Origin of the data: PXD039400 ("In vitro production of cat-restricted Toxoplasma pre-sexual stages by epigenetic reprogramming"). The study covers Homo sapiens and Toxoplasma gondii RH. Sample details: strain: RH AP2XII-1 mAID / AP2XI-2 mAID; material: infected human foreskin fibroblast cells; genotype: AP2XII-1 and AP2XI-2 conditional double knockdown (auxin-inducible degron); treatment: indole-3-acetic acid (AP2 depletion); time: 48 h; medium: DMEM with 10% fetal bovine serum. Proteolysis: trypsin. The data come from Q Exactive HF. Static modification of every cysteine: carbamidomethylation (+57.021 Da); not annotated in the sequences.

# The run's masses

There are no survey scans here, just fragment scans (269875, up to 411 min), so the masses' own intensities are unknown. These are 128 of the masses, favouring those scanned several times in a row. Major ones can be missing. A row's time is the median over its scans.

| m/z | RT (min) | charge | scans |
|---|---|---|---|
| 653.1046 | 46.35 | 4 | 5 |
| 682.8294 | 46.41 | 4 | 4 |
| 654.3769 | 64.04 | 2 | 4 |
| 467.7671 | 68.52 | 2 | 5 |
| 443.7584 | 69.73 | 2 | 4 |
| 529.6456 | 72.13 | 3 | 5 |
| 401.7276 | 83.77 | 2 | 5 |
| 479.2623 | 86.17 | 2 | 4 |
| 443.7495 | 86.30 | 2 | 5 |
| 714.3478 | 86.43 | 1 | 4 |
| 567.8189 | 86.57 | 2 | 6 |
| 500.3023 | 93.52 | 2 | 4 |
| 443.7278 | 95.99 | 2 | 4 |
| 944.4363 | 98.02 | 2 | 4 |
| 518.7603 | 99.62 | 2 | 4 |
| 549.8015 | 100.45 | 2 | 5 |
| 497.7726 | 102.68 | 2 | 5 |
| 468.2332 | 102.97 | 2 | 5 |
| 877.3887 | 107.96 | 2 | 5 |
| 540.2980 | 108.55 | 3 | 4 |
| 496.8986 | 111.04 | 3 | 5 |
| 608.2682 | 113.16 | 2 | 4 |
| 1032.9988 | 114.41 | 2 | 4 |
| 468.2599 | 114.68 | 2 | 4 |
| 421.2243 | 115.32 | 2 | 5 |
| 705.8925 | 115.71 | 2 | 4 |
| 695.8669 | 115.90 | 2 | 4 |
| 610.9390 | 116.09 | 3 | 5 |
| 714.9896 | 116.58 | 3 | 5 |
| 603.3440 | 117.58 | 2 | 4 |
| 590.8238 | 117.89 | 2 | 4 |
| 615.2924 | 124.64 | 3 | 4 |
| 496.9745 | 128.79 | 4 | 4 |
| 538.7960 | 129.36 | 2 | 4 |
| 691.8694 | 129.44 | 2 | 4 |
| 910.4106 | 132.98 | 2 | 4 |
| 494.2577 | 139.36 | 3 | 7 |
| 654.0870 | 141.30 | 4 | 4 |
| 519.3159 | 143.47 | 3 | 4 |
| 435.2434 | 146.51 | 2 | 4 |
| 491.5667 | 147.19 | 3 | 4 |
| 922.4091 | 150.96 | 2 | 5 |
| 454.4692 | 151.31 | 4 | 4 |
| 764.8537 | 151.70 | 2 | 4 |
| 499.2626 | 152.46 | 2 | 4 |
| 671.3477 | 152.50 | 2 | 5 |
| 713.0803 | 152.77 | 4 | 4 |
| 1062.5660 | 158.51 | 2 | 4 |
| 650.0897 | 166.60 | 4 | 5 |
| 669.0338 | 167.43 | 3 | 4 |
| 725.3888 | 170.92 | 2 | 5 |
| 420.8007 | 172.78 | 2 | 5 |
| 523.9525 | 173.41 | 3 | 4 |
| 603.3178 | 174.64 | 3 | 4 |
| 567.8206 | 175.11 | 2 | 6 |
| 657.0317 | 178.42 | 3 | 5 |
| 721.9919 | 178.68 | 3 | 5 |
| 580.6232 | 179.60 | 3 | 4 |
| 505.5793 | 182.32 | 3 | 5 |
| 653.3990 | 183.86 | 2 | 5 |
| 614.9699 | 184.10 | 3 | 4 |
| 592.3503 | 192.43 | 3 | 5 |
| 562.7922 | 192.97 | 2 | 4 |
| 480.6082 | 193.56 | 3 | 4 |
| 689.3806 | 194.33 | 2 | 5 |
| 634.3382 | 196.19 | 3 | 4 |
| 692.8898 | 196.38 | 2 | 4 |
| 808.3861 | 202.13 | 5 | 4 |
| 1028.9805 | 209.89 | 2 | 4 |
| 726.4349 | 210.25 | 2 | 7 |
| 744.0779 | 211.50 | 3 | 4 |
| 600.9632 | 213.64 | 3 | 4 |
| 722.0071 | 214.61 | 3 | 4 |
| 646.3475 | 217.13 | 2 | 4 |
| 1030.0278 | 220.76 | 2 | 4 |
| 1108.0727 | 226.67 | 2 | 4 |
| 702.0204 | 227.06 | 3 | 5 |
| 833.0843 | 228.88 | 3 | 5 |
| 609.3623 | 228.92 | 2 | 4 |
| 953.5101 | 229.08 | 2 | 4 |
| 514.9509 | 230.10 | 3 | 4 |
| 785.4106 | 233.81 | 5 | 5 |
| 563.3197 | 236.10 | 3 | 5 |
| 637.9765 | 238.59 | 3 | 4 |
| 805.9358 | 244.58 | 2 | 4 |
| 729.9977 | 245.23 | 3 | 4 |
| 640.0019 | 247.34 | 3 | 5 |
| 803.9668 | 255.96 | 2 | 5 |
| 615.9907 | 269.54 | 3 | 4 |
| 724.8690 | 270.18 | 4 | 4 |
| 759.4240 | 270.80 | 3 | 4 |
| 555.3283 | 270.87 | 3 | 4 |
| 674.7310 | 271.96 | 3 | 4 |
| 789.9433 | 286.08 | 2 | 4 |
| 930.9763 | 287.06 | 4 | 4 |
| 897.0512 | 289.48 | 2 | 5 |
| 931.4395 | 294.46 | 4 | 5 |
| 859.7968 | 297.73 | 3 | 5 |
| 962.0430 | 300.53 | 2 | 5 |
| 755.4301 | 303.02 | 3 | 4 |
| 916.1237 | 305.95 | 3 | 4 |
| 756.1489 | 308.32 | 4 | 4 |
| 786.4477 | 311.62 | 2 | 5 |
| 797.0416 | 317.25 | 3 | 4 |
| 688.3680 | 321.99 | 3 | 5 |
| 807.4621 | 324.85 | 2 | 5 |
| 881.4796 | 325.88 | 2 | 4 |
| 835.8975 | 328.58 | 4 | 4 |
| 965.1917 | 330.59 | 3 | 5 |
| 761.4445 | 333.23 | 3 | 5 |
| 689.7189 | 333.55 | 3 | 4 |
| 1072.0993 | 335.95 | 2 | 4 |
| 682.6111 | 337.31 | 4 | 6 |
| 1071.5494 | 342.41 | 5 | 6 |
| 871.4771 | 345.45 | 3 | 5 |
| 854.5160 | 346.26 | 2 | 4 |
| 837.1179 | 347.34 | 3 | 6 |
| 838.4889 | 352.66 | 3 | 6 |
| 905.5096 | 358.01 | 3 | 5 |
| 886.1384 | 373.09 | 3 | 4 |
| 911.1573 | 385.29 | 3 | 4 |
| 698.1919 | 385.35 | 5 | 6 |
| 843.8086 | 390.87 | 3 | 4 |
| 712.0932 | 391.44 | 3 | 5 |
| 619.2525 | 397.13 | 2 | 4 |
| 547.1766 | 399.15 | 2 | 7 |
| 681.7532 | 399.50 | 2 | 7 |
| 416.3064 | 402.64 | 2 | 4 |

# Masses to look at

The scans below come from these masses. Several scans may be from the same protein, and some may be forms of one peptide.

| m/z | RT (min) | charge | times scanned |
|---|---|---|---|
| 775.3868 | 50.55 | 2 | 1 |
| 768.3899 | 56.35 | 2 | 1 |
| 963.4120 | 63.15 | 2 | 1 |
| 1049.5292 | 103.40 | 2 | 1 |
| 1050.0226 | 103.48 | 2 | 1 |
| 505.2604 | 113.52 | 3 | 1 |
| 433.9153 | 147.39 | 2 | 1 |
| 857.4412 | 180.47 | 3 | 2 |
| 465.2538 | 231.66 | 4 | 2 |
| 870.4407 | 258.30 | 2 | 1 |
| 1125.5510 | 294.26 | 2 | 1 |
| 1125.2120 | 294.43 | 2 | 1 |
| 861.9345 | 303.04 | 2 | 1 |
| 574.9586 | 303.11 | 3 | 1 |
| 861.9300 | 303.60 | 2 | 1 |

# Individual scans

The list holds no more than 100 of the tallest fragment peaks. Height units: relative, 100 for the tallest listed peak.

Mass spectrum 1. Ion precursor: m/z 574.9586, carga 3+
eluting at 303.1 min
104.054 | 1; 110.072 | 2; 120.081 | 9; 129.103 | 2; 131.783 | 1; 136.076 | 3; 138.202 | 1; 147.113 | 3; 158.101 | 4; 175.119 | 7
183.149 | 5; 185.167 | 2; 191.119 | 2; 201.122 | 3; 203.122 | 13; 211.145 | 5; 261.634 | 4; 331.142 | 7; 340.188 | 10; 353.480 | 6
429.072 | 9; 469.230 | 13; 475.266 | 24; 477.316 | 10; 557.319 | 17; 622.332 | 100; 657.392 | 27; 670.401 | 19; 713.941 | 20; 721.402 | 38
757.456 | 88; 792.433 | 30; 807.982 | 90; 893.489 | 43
Leading candidate: MVPLEEMTAVFNSVR
Confidence: very likely, 90%
From: KOW motif domain-containing protein (TGVEG_233000, V5BL66, Toxoplasma gondii)
Labelled peaks: {"imm. M": 104.054, "imm. F": 120.081, "y1": 175.119, "internal PL-CO": 183.149, "a2": 203.122, "internal PL": 211.145, "internal PLE": 340.188, "internal PLEE": 469.230, "y4": 475.266, "y5": 622.332, "y6": 721.402, "y7": 792.433, "y8": 893.489}

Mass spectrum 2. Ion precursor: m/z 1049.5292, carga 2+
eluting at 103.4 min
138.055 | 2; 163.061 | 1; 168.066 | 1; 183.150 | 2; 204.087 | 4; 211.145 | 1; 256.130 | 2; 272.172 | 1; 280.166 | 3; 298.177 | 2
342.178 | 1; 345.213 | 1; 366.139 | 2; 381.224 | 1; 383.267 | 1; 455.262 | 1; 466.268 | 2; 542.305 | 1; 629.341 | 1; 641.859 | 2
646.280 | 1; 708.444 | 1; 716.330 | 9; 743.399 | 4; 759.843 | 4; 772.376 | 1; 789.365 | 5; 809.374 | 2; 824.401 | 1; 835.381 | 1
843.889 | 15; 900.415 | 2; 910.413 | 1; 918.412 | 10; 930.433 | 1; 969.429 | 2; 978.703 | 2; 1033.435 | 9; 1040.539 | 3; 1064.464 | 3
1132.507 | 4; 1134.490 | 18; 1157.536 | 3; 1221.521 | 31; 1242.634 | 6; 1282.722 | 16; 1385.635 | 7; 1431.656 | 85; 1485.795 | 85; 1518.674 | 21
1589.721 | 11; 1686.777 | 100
Leading candidate: LSPLPASPLSTDECSAAQPR as its M+1 isotope
Confidence: near certain, 99%
From: Threonylcarbamoyl-AMP synthase (TGVEG_294010, A0A125YUK3, Toxoplasma gondii)
Labelled peaks: {"internal PL-CO": 183.150, "internal PL": 211.145, "internal PAS": 256.130, "y2": 272.172, "b3-H2O": 280.166, "b3": 298.177, "internal PLPAS": 466.268, "y5": 542.305, "y6": 629.341, "y13^2": 716.330, "y14^2": 759.843, "y7": 789.365, "y16-NH3^2": 835.381, "y16^2": 843.889, "y8": 918.412, "y9": 1033.435, "y10": 1134.490, "y11": 1221.521, "y13": 1431.656, "y14": 1518.674, "y15": 1589.721, "y16": 1686.777}

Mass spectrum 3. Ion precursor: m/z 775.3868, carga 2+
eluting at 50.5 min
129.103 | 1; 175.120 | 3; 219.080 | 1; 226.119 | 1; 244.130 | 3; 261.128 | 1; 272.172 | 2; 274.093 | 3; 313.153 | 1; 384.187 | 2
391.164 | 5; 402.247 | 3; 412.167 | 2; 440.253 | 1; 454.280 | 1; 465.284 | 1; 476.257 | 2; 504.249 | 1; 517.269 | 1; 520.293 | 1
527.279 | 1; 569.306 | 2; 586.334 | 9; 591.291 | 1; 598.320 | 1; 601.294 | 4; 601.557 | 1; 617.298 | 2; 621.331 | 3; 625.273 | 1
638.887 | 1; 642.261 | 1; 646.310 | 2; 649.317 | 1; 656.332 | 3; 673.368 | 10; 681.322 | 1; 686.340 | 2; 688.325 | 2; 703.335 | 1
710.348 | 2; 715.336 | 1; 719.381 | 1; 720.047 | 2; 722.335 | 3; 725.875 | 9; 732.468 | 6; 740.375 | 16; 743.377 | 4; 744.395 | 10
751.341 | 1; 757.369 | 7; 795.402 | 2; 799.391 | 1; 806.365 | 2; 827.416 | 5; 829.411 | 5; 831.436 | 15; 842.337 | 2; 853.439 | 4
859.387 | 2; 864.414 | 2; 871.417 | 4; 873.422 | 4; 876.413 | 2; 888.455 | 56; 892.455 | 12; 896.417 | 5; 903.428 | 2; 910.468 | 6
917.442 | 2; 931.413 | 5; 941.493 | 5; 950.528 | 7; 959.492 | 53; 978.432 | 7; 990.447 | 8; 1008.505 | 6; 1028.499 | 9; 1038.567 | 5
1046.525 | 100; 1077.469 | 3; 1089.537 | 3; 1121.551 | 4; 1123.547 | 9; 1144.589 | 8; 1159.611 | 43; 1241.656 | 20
Leading candidate: TAAM[+15.9949]LSAGSASPSGAVR
Confidence: near certain, 99%
From: Threonylcarbamoyl-AMP synthase (TGVEG_294010, A0A125YUK3, Toxoplasma gondii)
Labelled peaks: {"y1": 175.120, "internal AM[+15.9949]": 219.080, "b3-H2O": 226.119, "b3": 244.130, "internal M[+15.9949]L": 261.128, "internal PSGA": 313.153, "b4": 391.164, "y4": 402.247, "b5-CH4SO": 440.253, "a5": 476.257, "b5": 504.249, "y6-NH3": 569.306, "y6": 586.334, "b7-CH4SO": 598.320, "y7-NH3": 656.332, "y7": 673.368, "y8": 744.395, "b9": 806.365, "y9": 831.436, "y10": 888.455, "y11-H2O": 941.493, "y11": 959.492, "y12": 1046.525, "y13": 1159.611}

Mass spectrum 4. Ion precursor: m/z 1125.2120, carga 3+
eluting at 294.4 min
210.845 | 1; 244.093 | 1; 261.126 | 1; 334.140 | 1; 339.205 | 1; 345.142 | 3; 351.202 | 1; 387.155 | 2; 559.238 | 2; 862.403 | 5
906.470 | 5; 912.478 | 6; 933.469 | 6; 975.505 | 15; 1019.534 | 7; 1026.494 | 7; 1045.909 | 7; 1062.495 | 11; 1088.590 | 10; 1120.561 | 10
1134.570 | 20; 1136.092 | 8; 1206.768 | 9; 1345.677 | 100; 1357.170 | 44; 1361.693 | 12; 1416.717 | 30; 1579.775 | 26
Leading candidate: TAGDVDTPMESPGLALTHYAPCLPCMLIVSR as its M+1 isotope
Confidence: very likely, 90%
From: Threonylcarbamoyl-AMP synthase (TGVEG_294010, A0A125YUK3, Toxoplasma gondii)
Labelled peaks: {"internal AGD": 244.093, "internal PGLA": 339.205, "b4": 345.142, "y6-NH3^2": 351.202, "b6": 559.238, "y8": 975.505, "y9": 1088.590, "y11": 1345.677, "y24^2": 1357.170, "y12": 1416.717, "y13": 1579.775}

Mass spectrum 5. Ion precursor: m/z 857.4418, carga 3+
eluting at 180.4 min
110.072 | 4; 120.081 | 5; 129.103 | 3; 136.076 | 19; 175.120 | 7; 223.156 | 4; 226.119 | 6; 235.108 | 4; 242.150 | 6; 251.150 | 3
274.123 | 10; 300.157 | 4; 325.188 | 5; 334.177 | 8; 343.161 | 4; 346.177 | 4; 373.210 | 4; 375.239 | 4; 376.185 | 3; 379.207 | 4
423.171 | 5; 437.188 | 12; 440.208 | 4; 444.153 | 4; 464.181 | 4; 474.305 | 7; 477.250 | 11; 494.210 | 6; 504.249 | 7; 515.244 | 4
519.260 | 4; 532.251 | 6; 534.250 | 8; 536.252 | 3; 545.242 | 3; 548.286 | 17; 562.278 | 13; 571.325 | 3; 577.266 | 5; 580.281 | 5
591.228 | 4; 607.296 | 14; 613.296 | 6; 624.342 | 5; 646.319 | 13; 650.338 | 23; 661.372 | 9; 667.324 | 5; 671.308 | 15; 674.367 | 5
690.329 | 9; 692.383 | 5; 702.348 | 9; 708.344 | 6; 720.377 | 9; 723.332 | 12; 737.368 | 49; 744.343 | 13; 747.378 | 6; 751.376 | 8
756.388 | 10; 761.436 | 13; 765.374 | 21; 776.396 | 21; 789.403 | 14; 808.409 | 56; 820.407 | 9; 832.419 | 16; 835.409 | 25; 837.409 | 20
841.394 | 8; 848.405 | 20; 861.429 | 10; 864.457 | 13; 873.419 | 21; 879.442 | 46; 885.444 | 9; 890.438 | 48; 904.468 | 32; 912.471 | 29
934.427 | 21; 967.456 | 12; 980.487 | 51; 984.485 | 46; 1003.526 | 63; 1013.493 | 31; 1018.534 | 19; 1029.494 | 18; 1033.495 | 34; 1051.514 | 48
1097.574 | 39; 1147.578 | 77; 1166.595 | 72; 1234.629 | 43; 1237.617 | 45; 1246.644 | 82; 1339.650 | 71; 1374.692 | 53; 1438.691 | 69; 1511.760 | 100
Leading candidate: GLYANDIAQIHQVEEQGMVVTVR
Confidence: near certain, 99%
From: KOW motif domain-containing protein (TGVEG_233000, V5BL66, Toxoplasma gondii)
Labelled peaks: {"imm. H": 110.072, "imm. Y": 136.076, "y1": 175.120, "internal DIA": 300.157, "b3": 334.177, "internal NDI": 343.161, "y3": 375.239, "internal YAND": 464.181, "y4": 474.305, "b5": 519.260, "b7": 747.378, "y13^2": 756.388, "y7": 761.436, "b15-H2O^2": 832.419, "y16^2": 912.471, "y9": 1018.534, "y10": 1147.578, "y11": 1246.644, "y12": 1374.692, "y13": 1511.760}
Apparently also in the isolation window: LCYVALDFEQEM[+15.9949]ATAASSSSLEK [z=3] - b2 274.123, b3 437.188, b4 536.252, b5 607.296, y6 650.338, b6 720.377, y7 737.368, y8 808.409, b7 835.409, y9 879.442, y10 980.487

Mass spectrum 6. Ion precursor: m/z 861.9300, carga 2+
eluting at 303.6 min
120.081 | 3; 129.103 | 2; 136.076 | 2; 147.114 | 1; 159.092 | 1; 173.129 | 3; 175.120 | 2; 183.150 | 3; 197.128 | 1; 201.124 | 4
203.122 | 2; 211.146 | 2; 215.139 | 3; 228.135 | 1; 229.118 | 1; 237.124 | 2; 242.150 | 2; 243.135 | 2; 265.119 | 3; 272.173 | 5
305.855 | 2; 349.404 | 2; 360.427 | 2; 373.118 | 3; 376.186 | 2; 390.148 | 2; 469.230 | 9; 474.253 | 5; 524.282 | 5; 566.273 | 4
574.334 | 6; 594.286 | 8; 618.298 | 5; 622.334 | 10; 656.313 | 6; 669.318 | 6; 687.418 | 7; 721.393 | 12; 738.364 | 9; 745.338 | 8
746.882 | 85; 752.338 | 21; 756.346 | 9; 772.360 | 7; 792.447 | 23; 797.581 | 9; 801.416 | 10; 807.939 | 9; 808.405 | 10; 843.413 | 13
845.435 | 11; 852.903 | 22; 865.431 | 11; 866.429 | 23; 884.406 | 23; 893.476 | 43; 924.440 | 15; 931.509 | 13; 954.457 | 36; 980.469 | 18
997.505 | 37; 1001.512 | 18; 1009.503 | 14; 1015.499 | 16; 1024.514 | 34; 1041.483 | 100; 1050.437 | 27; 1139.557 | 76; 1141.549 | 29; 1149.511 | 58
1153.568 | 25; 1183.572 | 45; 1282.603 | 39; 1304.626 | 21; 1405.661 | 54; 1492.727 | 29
The same neutral mass as scan 1, in a different charge state and at about the same time. Recurring here: scan 1's y1, y5, y6, y7 and y8.
Leading candidate: MVPLEEMTAVFNSVR
Confidence: near certain, 99%
From: KOW motif domain-containing protein (TGVEG_233000, V5BL66, Toxoplasma gondii)
Labelled peaks: {"imm. F": 120.081, "y1": 175.120, "a2": 203.122, "internal PLEE": 469.230, "y5": 622.334, "y6": 721.393, "y13-NH3^2": 738.364, "y13^2": 746.882, "y7": 792.447, "y8": 893.476, "y9": 1024.514, "y10": 1153.568, "y11": 1282.603, "y13": 1492.727}

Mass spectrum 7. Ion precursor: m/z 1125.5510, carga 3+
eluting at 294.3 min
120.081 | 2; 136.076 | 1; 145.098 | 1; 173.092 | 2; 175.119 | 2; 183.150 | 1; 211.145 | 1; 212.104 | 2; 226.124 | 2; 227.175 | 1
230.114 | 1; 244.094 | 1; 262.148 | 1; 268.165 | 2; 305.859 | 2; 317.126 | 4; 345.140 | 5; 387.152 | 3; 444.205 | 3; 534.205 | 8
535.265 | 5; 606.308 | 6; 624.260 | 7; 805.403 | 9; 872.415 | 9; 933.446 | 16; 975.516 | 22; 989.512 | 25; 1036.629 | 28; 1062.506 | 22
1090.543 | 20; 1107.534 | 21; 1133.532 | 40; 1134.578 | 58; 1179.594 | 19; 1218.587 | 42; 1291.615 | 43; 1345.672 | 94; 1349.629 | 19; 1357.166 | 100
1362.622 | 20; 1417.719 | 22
Leading candidate: TAGDVDTPMESPGLALTHYAPCLPCMLIVSR as its M+2 isotope
Confidence: very likely, 90%
From: Threonylcarbamoyl-AMP synthase (TGVEG_294010, A0A125YUK3, Toxoplasma gondii)
Labelled peaks: {"imm. Y": 136.076, "a2": 145.098, "b2": 173.092, "y1": 175.119, "b3-H2O": 212.104, "b3": 230.114, "internal AGD": 244.094, "y2": 262.148, "internal PGL": 268.165, "b4": 345.140, "internal GDVD": 387.152, "b5": 444.205, "y8": 975.516, "y11": 1345.672, "y24^2": 1357.166}

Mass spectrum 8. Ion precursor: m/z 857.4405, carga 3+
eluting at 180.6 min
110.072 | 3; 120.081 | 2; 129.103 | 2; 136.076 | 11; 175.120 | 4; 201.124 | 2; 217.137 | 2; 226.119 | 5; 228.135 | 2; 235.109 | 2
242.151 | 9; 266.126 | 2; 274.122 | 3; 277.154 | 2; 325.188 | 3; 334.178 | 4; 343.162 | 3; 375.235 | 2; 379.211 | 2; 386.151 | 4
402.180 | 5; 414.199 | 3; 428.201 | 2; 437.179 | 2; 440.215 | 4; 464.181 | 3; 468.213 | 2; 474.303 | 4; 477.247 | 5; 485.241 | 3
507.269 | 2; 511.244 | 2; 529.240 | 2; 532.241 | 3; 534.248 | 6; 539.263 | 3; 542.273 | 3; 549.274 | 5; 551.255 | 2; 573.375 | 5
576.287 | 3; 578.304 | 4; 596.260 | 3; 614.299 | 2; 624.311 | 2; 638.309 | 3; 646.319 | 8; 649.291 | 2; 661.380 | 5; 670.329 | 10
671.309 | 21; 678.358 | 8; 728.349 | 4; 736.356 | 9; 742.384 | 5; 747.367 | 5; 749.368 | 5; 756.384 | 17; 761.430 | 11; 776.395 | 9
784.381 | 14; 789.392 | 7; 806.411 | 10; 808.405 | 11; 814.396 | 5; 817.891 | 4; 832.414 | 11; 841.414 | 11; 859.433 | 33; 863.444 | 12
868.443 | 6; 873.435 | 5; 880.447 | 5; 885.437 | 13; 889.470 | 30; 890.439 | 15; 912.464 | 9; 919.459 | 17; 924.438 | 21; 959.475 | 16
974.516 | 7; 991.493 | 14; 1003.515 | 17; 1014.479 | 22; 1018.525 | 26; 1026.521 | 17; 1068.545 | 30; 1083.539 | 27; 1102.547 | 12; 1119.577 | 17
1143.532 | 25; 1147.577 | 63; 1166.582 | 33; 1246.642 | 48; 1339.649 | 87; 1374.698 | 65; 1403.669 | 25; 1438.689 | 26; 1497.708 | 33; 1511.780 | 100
Same precursor as scan 5 and at about the same time. The peaks in common include that scan's y7, y9, y10, y11, y12, y13, y13^2 and y16^2.
Leading candidate: GLYANDIAQIHQVEEQGMVVTVR
Confidence: near certain, 99%
From: KOW motif domain-containing protein (TGVEG_233000, V5BL66, Toxoplasma gondii)
Labelled peaks: {"imm. H": 110.072, "imm. Y": 136.076, "y1": 175.120, "b3": 334.178, "internal NDI": 343.162, "y3": 375.235, "internal QIH": 379.211, "internal ANDI": 414.199, "y4": 474.303, "internal QIHQ": 507.269, "y5": 573.375, "b7": 747.367, "y13^2": 756.384, "y7": 761.430, "b15-H2O^2": 832.414, "b15^2": 841.414, "y15-NH3^2": 868.443, "y16^2": 912.464, "y9": 1018.525, "y18^2": 1026.521, "y19^2": 1083.539, "y10": 1147.577, "y11": 1246.642, "y12": 1374.698, "y13": 1511.780}

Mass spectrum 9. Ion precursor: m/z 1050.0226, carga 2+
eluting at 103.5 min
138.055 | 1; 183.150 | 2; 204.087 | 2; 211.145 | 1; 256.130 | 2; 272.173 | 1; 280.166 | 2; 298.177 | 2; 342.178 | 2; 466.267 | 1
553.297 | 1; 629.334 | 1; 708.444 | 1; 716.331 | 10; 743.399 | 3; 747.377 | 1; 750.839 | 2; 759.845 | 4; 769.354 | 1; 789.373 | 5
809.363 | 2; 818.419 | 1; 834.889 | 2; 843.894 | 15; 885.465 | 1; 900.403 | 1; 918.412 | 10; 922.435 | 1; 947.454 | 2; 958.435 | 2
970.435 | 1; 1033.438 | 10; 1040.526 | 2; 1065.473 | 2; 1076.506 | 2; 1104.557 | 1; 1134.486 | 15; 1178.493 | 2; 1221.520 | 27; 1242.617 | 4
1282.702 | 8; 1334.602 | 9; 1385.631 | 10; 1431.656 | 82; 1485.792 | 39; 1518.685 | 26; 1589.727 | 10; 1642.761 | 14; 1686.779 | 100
Leading candidate: LSPLPASPLSTDECSAAQPR as its M+2 isotope
Confidence: near certain, 99%
From: Threonylcarbamoyl-AMP synthase (TGVEG_294010, A0A125YUK3, Toxoplasma gondii)
Labelled peaks: {"internal PL-CO": 183.150, "internal PL": 211.145, "internal PAS": 256.130, "y2": 272.173, "b3-H2O": 280.166, "b3": 298.177, "internal PLPAS": 466.267, "internal PASPLS": 553.297, "y6": 629.334, "y13^2": 716.331, "y14-H2O^2": 750.839, "y14^2": 759.845, "y7": 789.373, "y16-H2O^2": 834.889, "y16^2": 843.894, "y8-H2O": 900.403, "y8": 918.412, "y9": 1033.438, "y10": 1134.486, "y11": 1221.520, "y12": 1334.602, "y13": 1431.656, "y14": 1518.685, "y15": 1589.727, "y16": 1686.779}

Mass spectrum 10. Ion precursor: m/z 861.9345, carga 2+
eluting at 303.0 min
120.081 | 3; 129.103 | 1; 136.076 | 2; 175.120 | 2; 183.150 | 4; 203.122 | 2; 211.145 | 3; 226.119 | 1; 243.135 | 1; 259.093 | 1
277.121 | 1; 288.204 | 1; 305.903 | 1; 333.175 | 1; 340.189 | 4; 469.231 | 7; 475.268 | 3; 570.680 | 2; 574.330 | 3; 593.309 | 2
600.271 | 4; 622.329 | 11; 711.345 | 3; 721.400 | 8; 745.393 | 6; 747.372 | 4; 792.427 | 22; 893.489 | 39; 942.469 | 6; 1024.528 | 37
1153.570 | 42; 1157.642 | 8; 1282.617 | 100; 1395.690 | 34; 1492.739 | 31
Same neutral mass as scan 1, in a different charge state and at about the same time. Recurring here: scan 1's y1, y4, y5, y6, y7 and y8.
Leading candidate: MVPLEEMTAVFNSVR
Confidence: near certain, 99%
From: KOW motif domain-containing protein (TGVEG_233000, V5BL66, Toxoplasma gondii)
Labelled peaks: {"imm. F": 120.081, "y1": 175.120, "internal PL-CO": 183.150, "a2": 203.122, "internal PL": 211.145, "internal LE": 243.135, "internal EE": 259.093, "internal PLE": 340.189, "internal PLEE": 469.231, "y4": 475.268, "internal PLEEM": 600.271, "y5": 622.329, "y6": 721.400, "y7": 792.427, "y8": 893.489, "y9": 1024.528, "y10": 1153.570, "y11": 1282.617, "y12": 1395.690, "y13": 1492.739}

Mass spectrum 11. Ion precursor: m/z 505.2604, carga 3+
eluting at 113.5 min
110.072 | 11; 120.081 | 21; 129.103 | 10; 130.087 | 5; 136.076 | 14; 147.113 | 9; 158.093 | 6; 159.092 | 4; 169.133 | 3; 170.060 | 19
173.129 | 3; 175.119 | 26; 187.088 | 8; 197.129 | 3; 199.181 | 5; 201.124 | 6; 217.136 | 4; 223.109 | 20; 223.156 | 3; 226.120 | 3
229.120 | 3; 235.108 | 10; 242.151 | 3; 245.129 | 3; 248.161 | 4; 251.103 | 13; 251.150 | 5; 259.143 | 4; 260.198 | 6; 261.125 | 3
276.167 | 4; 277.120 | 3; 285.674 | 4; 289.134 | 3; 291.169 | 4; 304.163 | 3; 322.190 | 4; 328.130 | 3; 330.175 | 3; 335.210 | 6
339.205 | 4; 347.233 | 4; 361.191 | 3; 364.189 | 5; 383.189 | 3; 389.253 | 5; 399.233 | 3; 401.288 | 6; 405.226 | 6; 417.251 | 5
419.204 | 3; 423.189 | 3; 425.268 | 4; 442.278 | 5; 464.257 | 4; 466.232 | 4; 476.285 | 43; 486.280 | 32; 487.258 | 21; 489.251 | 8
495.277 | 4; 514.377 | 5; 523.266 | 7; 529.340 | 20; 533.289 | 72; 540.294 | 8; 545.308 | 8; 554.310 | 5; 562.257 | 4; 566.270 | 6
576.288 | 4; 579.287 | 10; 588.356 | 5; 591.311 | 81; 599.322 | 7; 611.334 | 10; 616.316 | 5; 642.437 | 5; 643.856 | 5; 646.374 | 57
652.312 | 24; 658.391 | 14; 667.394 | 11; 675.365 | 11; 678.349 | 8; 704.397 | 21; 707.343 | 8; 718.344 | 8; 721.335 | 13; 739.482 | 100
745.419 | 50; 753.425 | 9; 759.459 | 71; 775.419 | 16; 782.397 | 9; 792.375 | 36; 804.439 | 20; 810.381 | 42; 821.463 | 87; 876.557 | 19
Leading candidate: GGASHLESAIDSLTR
Confidence: near certain, 99%
From: KOW motif domain-containing protein (TGVEG_233000, V5BL66, Toxoplasma gondii)
Labelled peaks: {"imm. H": 110.072, "a3": 158.093, "y1": 175.119, "y2-NH3": 259.143, "y2": 276.167, "y3": 389.253, "y4": 476.285, "y9-H2O^2": 487.258, "b6": 523.266, "y5": 591.311, "b7": 652.312, "y6": 704.397, "b8-H2O": 721.335, "b9-H2O": 792.375, "b9": 810.381}
Apparently also in the isolation window: QVKPYVEEGLHPQIIIR [z=4] - y3 401.288, y4 514.377, y5 642.437, y6 739.482

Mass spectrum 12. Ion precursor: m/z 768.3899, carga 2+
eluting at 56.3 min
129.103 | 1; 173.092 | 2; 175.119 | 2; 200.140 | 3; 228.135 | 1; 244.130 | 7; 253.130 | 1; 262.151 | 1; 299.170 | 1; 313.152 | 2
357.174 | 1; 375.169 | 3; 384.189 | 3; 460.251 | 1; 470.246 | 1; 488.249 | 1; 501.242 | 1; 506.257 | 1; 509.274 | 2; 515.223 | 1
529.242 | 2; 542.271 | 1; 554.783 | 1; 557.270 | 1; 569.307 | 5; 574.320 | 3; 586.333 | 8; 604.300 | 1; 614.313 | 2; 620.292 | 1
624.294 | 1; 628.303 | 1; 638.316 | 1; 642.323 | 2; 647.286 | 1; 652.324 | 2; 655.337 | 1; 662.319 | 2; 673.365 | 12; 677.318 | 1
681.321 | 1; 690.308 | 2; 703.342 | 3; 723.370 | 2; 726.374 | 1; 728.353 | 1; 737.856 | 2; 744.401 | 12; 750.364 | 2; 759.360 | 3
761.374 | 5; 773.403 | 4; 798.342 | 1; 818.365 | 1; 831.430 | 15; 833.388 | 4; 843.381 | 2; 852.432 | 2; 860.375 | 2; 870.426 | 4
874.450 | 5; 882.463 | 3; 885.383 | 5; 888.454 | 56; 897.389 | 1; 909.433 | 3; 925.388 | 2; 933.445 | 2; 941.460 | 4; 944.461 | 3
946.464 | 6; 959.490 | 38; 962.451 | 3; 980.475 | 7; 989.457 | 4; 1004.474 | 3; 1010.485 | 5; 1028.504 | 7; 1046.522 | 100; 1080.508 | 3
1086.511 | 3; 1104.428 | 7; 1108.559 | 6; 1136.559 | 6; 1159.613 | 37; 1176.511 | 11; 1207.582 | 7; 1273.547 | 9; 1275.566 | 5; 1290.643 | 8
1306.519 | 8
Leading candidate: TAAMLSAGSASPSGAVR as its M+2 isotope
Confidence: near certain, 99%
From: Threonylcarbamoyl-AMP synthase (TGVEG_294010, A0A125YUK3, Toxoplasma gondii)
Labelled peaks: {"b2": 173.092, "y1": 175.119, "internal GAV": 228.135, "b3": 244.130, "internal PSGA": 313.152, "b4": 375.169, "b5-H2O": 470.246, "b5": 488.249, "b6-H2O": 557.270, "y6-NH3": 569.307, "y6": 586.333, "y7": 673.365, "b8": 703.342, "y8": 744.401, "y9": 831.430, "y10": 888.454, "y11": 959.490, "y12-H2O": 1028.504, "y12": 1046.522, "y13": 1159.613, "y14": 1290.643}

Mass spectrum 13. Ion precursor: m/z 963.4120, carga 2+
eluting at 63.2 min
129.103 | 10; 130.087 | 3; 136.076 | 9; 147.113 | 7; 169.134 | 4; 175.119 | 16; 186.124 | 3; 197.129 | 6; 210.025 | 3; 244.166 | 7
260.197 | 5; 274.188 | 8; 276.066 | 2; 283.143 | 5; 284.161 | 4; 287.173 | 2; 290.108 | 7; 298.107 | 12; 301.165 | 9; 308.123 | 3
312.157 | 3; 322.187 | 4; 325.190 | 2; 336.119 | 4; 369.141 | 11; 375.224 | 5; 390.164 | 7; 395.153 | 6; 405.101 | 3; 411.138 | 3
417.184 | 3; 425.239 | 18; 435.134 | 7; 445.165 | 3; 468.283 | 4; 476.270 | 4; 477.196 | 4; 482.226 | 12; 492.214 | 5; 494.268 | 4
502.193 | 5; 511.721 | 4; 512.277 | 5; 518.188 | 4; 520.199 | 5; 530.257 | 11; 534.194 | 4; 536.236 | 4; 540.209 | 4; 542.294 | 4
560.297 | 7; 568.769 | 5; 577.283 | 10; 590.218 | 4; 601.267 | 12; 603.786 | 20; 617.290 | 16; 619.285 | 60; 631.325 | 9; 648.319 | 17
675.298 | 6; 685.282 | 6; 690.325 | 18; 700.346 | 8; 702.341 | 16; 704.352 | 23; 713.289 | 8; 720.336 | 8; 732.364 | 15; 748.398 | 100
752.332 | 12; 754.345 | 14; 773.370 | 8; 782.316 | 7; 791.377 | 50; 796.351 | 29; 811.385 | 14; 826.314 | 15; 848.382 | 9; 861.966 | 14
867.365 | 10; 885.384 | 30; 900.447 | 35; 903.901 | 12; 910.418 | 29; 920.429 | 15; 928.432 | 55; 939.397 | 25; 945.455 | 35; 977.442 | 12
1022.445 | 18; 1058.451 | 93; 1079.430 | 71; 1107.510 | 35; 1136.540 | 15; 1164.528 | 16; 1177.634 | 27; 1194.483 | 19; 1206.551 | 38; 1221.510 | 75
Leading candidate: GKDCEIYSCYASDDLK as its M+2 isotope
Confidence: near certain, 99%
From: KOW motif domain-containing protein (TGVEG_233000, V5BL66, Toxoplasma gondii)
Labelled peaks: {"y1-H2O": 129.103, "y1-NH3": 130.087, "imm. Y": 136.076, "y1": 147.113, "b2": 186.124, "y2": 260.197, "b3-H2O": 283.143, "y3": 375.224, "y5": 577.283, "y6": 648.319, "y7": 811.385, "y9": 1058.451, "y10": 1221.510}

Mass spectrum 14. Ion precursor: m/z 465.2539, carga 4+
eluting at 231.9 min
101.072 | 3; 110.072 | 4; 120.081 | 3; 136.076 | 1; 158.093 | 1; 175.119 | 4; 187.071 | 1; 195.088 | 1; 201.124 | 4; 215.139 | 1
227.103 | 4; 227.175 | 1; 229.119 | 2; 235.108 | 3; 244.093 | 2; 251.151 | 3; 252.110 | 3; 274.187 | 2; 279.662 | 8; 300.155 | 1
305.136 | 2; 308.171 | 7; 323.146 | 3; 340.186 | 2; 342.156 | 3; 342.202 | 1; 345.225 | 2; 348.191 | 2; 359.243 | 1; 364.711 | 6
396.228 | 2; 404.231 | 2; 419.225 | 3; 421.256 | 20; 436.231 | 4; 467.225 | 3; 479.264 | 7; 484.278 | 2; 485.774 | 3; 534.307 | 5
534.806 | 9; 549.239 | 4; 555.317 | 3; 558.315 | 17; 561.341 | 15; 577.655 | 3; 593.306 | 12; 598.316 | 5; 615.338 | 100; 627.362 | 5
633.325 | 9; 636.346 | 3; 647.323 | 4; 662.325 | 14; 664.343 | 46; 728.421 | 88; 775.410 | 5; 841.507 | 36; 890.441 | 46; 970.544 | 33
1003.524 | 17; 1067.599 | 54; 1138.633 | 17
Leading candidate: no reliable match

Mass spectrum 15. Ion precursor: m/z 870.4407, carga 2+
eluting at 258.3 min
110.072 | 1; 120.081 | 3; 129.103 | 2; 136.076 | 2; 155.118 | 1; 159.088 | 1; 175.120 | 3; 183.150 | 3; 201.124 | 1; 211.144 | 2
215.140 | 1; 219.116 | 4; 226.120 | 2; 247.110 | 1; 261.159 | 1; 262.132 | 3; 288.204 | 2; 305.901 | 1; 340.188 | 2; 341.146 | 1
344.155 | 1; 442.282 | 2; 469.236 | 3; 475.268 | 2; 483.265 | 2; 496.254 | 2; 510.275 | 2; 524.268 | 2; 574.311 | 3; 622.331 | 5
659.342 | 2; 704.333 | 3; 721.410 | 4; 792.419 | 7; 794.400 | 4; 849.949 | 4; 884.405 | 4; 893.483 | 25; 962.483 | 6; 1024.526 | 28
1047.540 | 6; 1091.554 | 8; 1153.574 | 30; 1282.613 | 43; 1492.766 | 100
Leading candidate: M[+15.9949]VPLEEMTAVFNSVR as its M+1 isotope
Confidence: very likely, 90%
From: KOW motif domain-containing protein (TGVEG_233000, V5BL66, Toxoplasma gondii)
Labelled peaks: {"imm. F": 120.081, "y1": 175.120, "internal PL-CO": 183.150, "internal PL": 211.144, "a2": 219.116, "b2": 247.110, "internal PLE": 340.188, "y4": 475.268, "y5": 622.331, "y6": 721.410, "y8": 893.483, "y9": 1024.526, "y10": 1153.574, "y11": 1282.613, "y13": 1492.766}

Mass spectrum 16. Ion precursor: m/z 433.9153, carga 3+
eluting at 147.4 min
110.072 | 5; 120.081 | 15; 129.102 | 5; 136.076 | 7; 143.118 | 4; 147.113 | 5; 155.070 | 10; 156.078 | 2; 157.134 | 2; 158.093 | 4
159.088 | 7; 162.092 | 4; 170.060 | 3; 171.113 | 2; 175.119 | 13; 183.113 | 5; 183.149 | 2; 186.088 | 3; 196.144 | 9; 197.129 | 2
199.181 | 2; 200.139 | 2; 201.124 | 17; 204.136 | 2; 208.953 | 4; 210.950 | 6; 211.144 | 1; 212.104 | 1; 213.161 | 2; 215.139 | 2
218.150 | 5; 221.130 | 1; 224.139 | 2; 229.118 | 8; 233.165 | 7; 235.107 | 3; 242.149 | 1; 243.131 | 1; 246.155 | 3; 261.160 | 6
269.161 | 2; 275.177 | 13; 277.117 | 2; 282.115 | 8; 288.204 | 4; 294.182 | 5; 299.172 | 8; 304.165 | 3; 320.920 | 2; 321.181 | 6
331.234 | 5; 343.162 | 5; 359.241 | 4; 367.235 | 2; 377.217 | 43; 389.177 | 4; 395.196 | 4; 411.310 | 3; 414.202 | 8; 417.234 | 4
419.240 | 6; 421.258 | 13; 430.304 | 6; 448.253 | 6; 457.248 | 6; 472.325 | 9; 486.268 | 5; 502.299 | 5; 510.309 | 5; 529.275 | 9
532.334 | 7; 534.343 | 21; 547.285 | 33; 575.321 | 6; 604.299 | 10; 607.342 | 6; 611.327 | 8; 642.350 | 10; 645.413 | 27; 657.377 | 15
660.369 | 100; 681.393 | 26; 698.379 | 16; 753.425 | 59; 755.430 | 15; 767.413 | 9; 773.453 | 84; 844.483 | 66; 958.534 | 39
Leading candidate: LDLNALLDREK
Confidence: near certain, 99%
From: KOW motif domain-containing protein (TGVEG_233000, V5BL66, Toxoplasma gondii)
Labelled peaks: {"y1-H2O": 129.102, "y1": 147.113, "internal NA-CO": 158.093, "internal NA": 186.088, "a2": 201.124, "b2": 229.118, "internal LNA": 299.172, "internal DLN": 343.162, "internal DLNA": 414.202, "y4-H2O": 529.275, "y4": 547.285, "y5": 660.369, "y6": 773.453, "y7": 844.483, "y8": 958.534}

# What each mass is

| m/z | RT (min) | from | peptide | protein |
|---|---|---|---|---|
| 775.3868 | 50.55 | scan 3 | TAAM[+15.9949]LSAGSASPSGAVR | Threonylcarbamoyl-AMP synthase (A0A125YUK3) |
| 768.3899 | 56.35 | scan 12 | TAAMLSAGSASPSGAVR as its M+2 isotope | Threonylcarbamoyl-AMP synthase (A0A125YUK3) |
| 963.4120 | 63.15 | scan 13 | GKDCEIYSCYASDDLK as its M+2 isotope | KOW motif domain-containing protein (V5BL66) |
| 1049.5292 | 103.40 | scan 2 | LSPLPASPLSTDECSAAQPR as its M+1 isotope | Threonylcarbamoyl-AMP synthase (A0A125YUK3) |
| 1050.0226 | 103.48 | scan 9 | LSPLPASPLSTDECSAAQPR as its M+2 isotope | Threonylcarbamoyl-AMP synthase (A0A125YUK3) |
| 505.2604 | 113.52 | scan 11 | GGASHLESAIDSLTR | KOW motif domain-containing protein (V5BL66) |
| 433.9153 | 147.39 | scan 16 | LDLNALLDREK | KOW motif domain-containing protein (V5BL66) |
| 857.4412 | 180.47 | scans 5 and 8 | GLYANDIAQIHQVEEQGMVVTVR | KOW motif domain-containing protein (V5BL66) |
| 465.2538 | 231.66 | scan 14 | unassigned | - |
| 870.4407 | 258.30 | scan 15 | M[+15.9949]VPLEEMTAVFNSVR as its M+1 isotope | KOW motif domain-containing protein (V5BL66) |
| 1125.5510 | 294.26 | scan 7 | TAGDVDTPMESPGLALTHYAPCLPCMLIVSR as its M+2 isotope | Threonylcarbamoyl-AMP synthase (A0A125YUK3) |
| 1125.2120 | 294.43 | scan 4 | TAGDVDTPMESPGLALTHYAPCLPCMLIVSR as its M+1 isotope | Threonylcarbamoyl-AMP synthase (A0A125YUK3) |
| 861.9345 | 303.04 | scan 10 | MVPLEEMTAVFNSVR | KOW motif domain-containing protein (V5BL66) |
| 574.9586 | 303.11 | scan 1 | MVPLEEMTAVFNSVR | KOW motif domain-containing protein (V5BL66) |
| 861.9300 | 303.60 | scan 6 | MVPLEEMTAVFNSVR | KOW motif domain-containing protein (V5BL66) |

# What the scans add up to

- Scans 1, 5, 6, 8, 10, 11, 13, 15 and 16: 5 peptides of KOW motif domain-containing protein (TGVEG_233000, V5BL66, Toxoplasma gondii). These scans cover residues 180-194, 263-278, 309-323, 341-363 and 368-378 of its 1169 residues.
- Scans 2, 3, 4, 7, 9 and 12: 3 peptides of Threonylcarbamoyl-AMP synthase (TGVEG_294010, A0A125YUK3, Toxoplasma gondii). These scans cover residues 536-555, 613-643 and 807-823 of its 828 residues.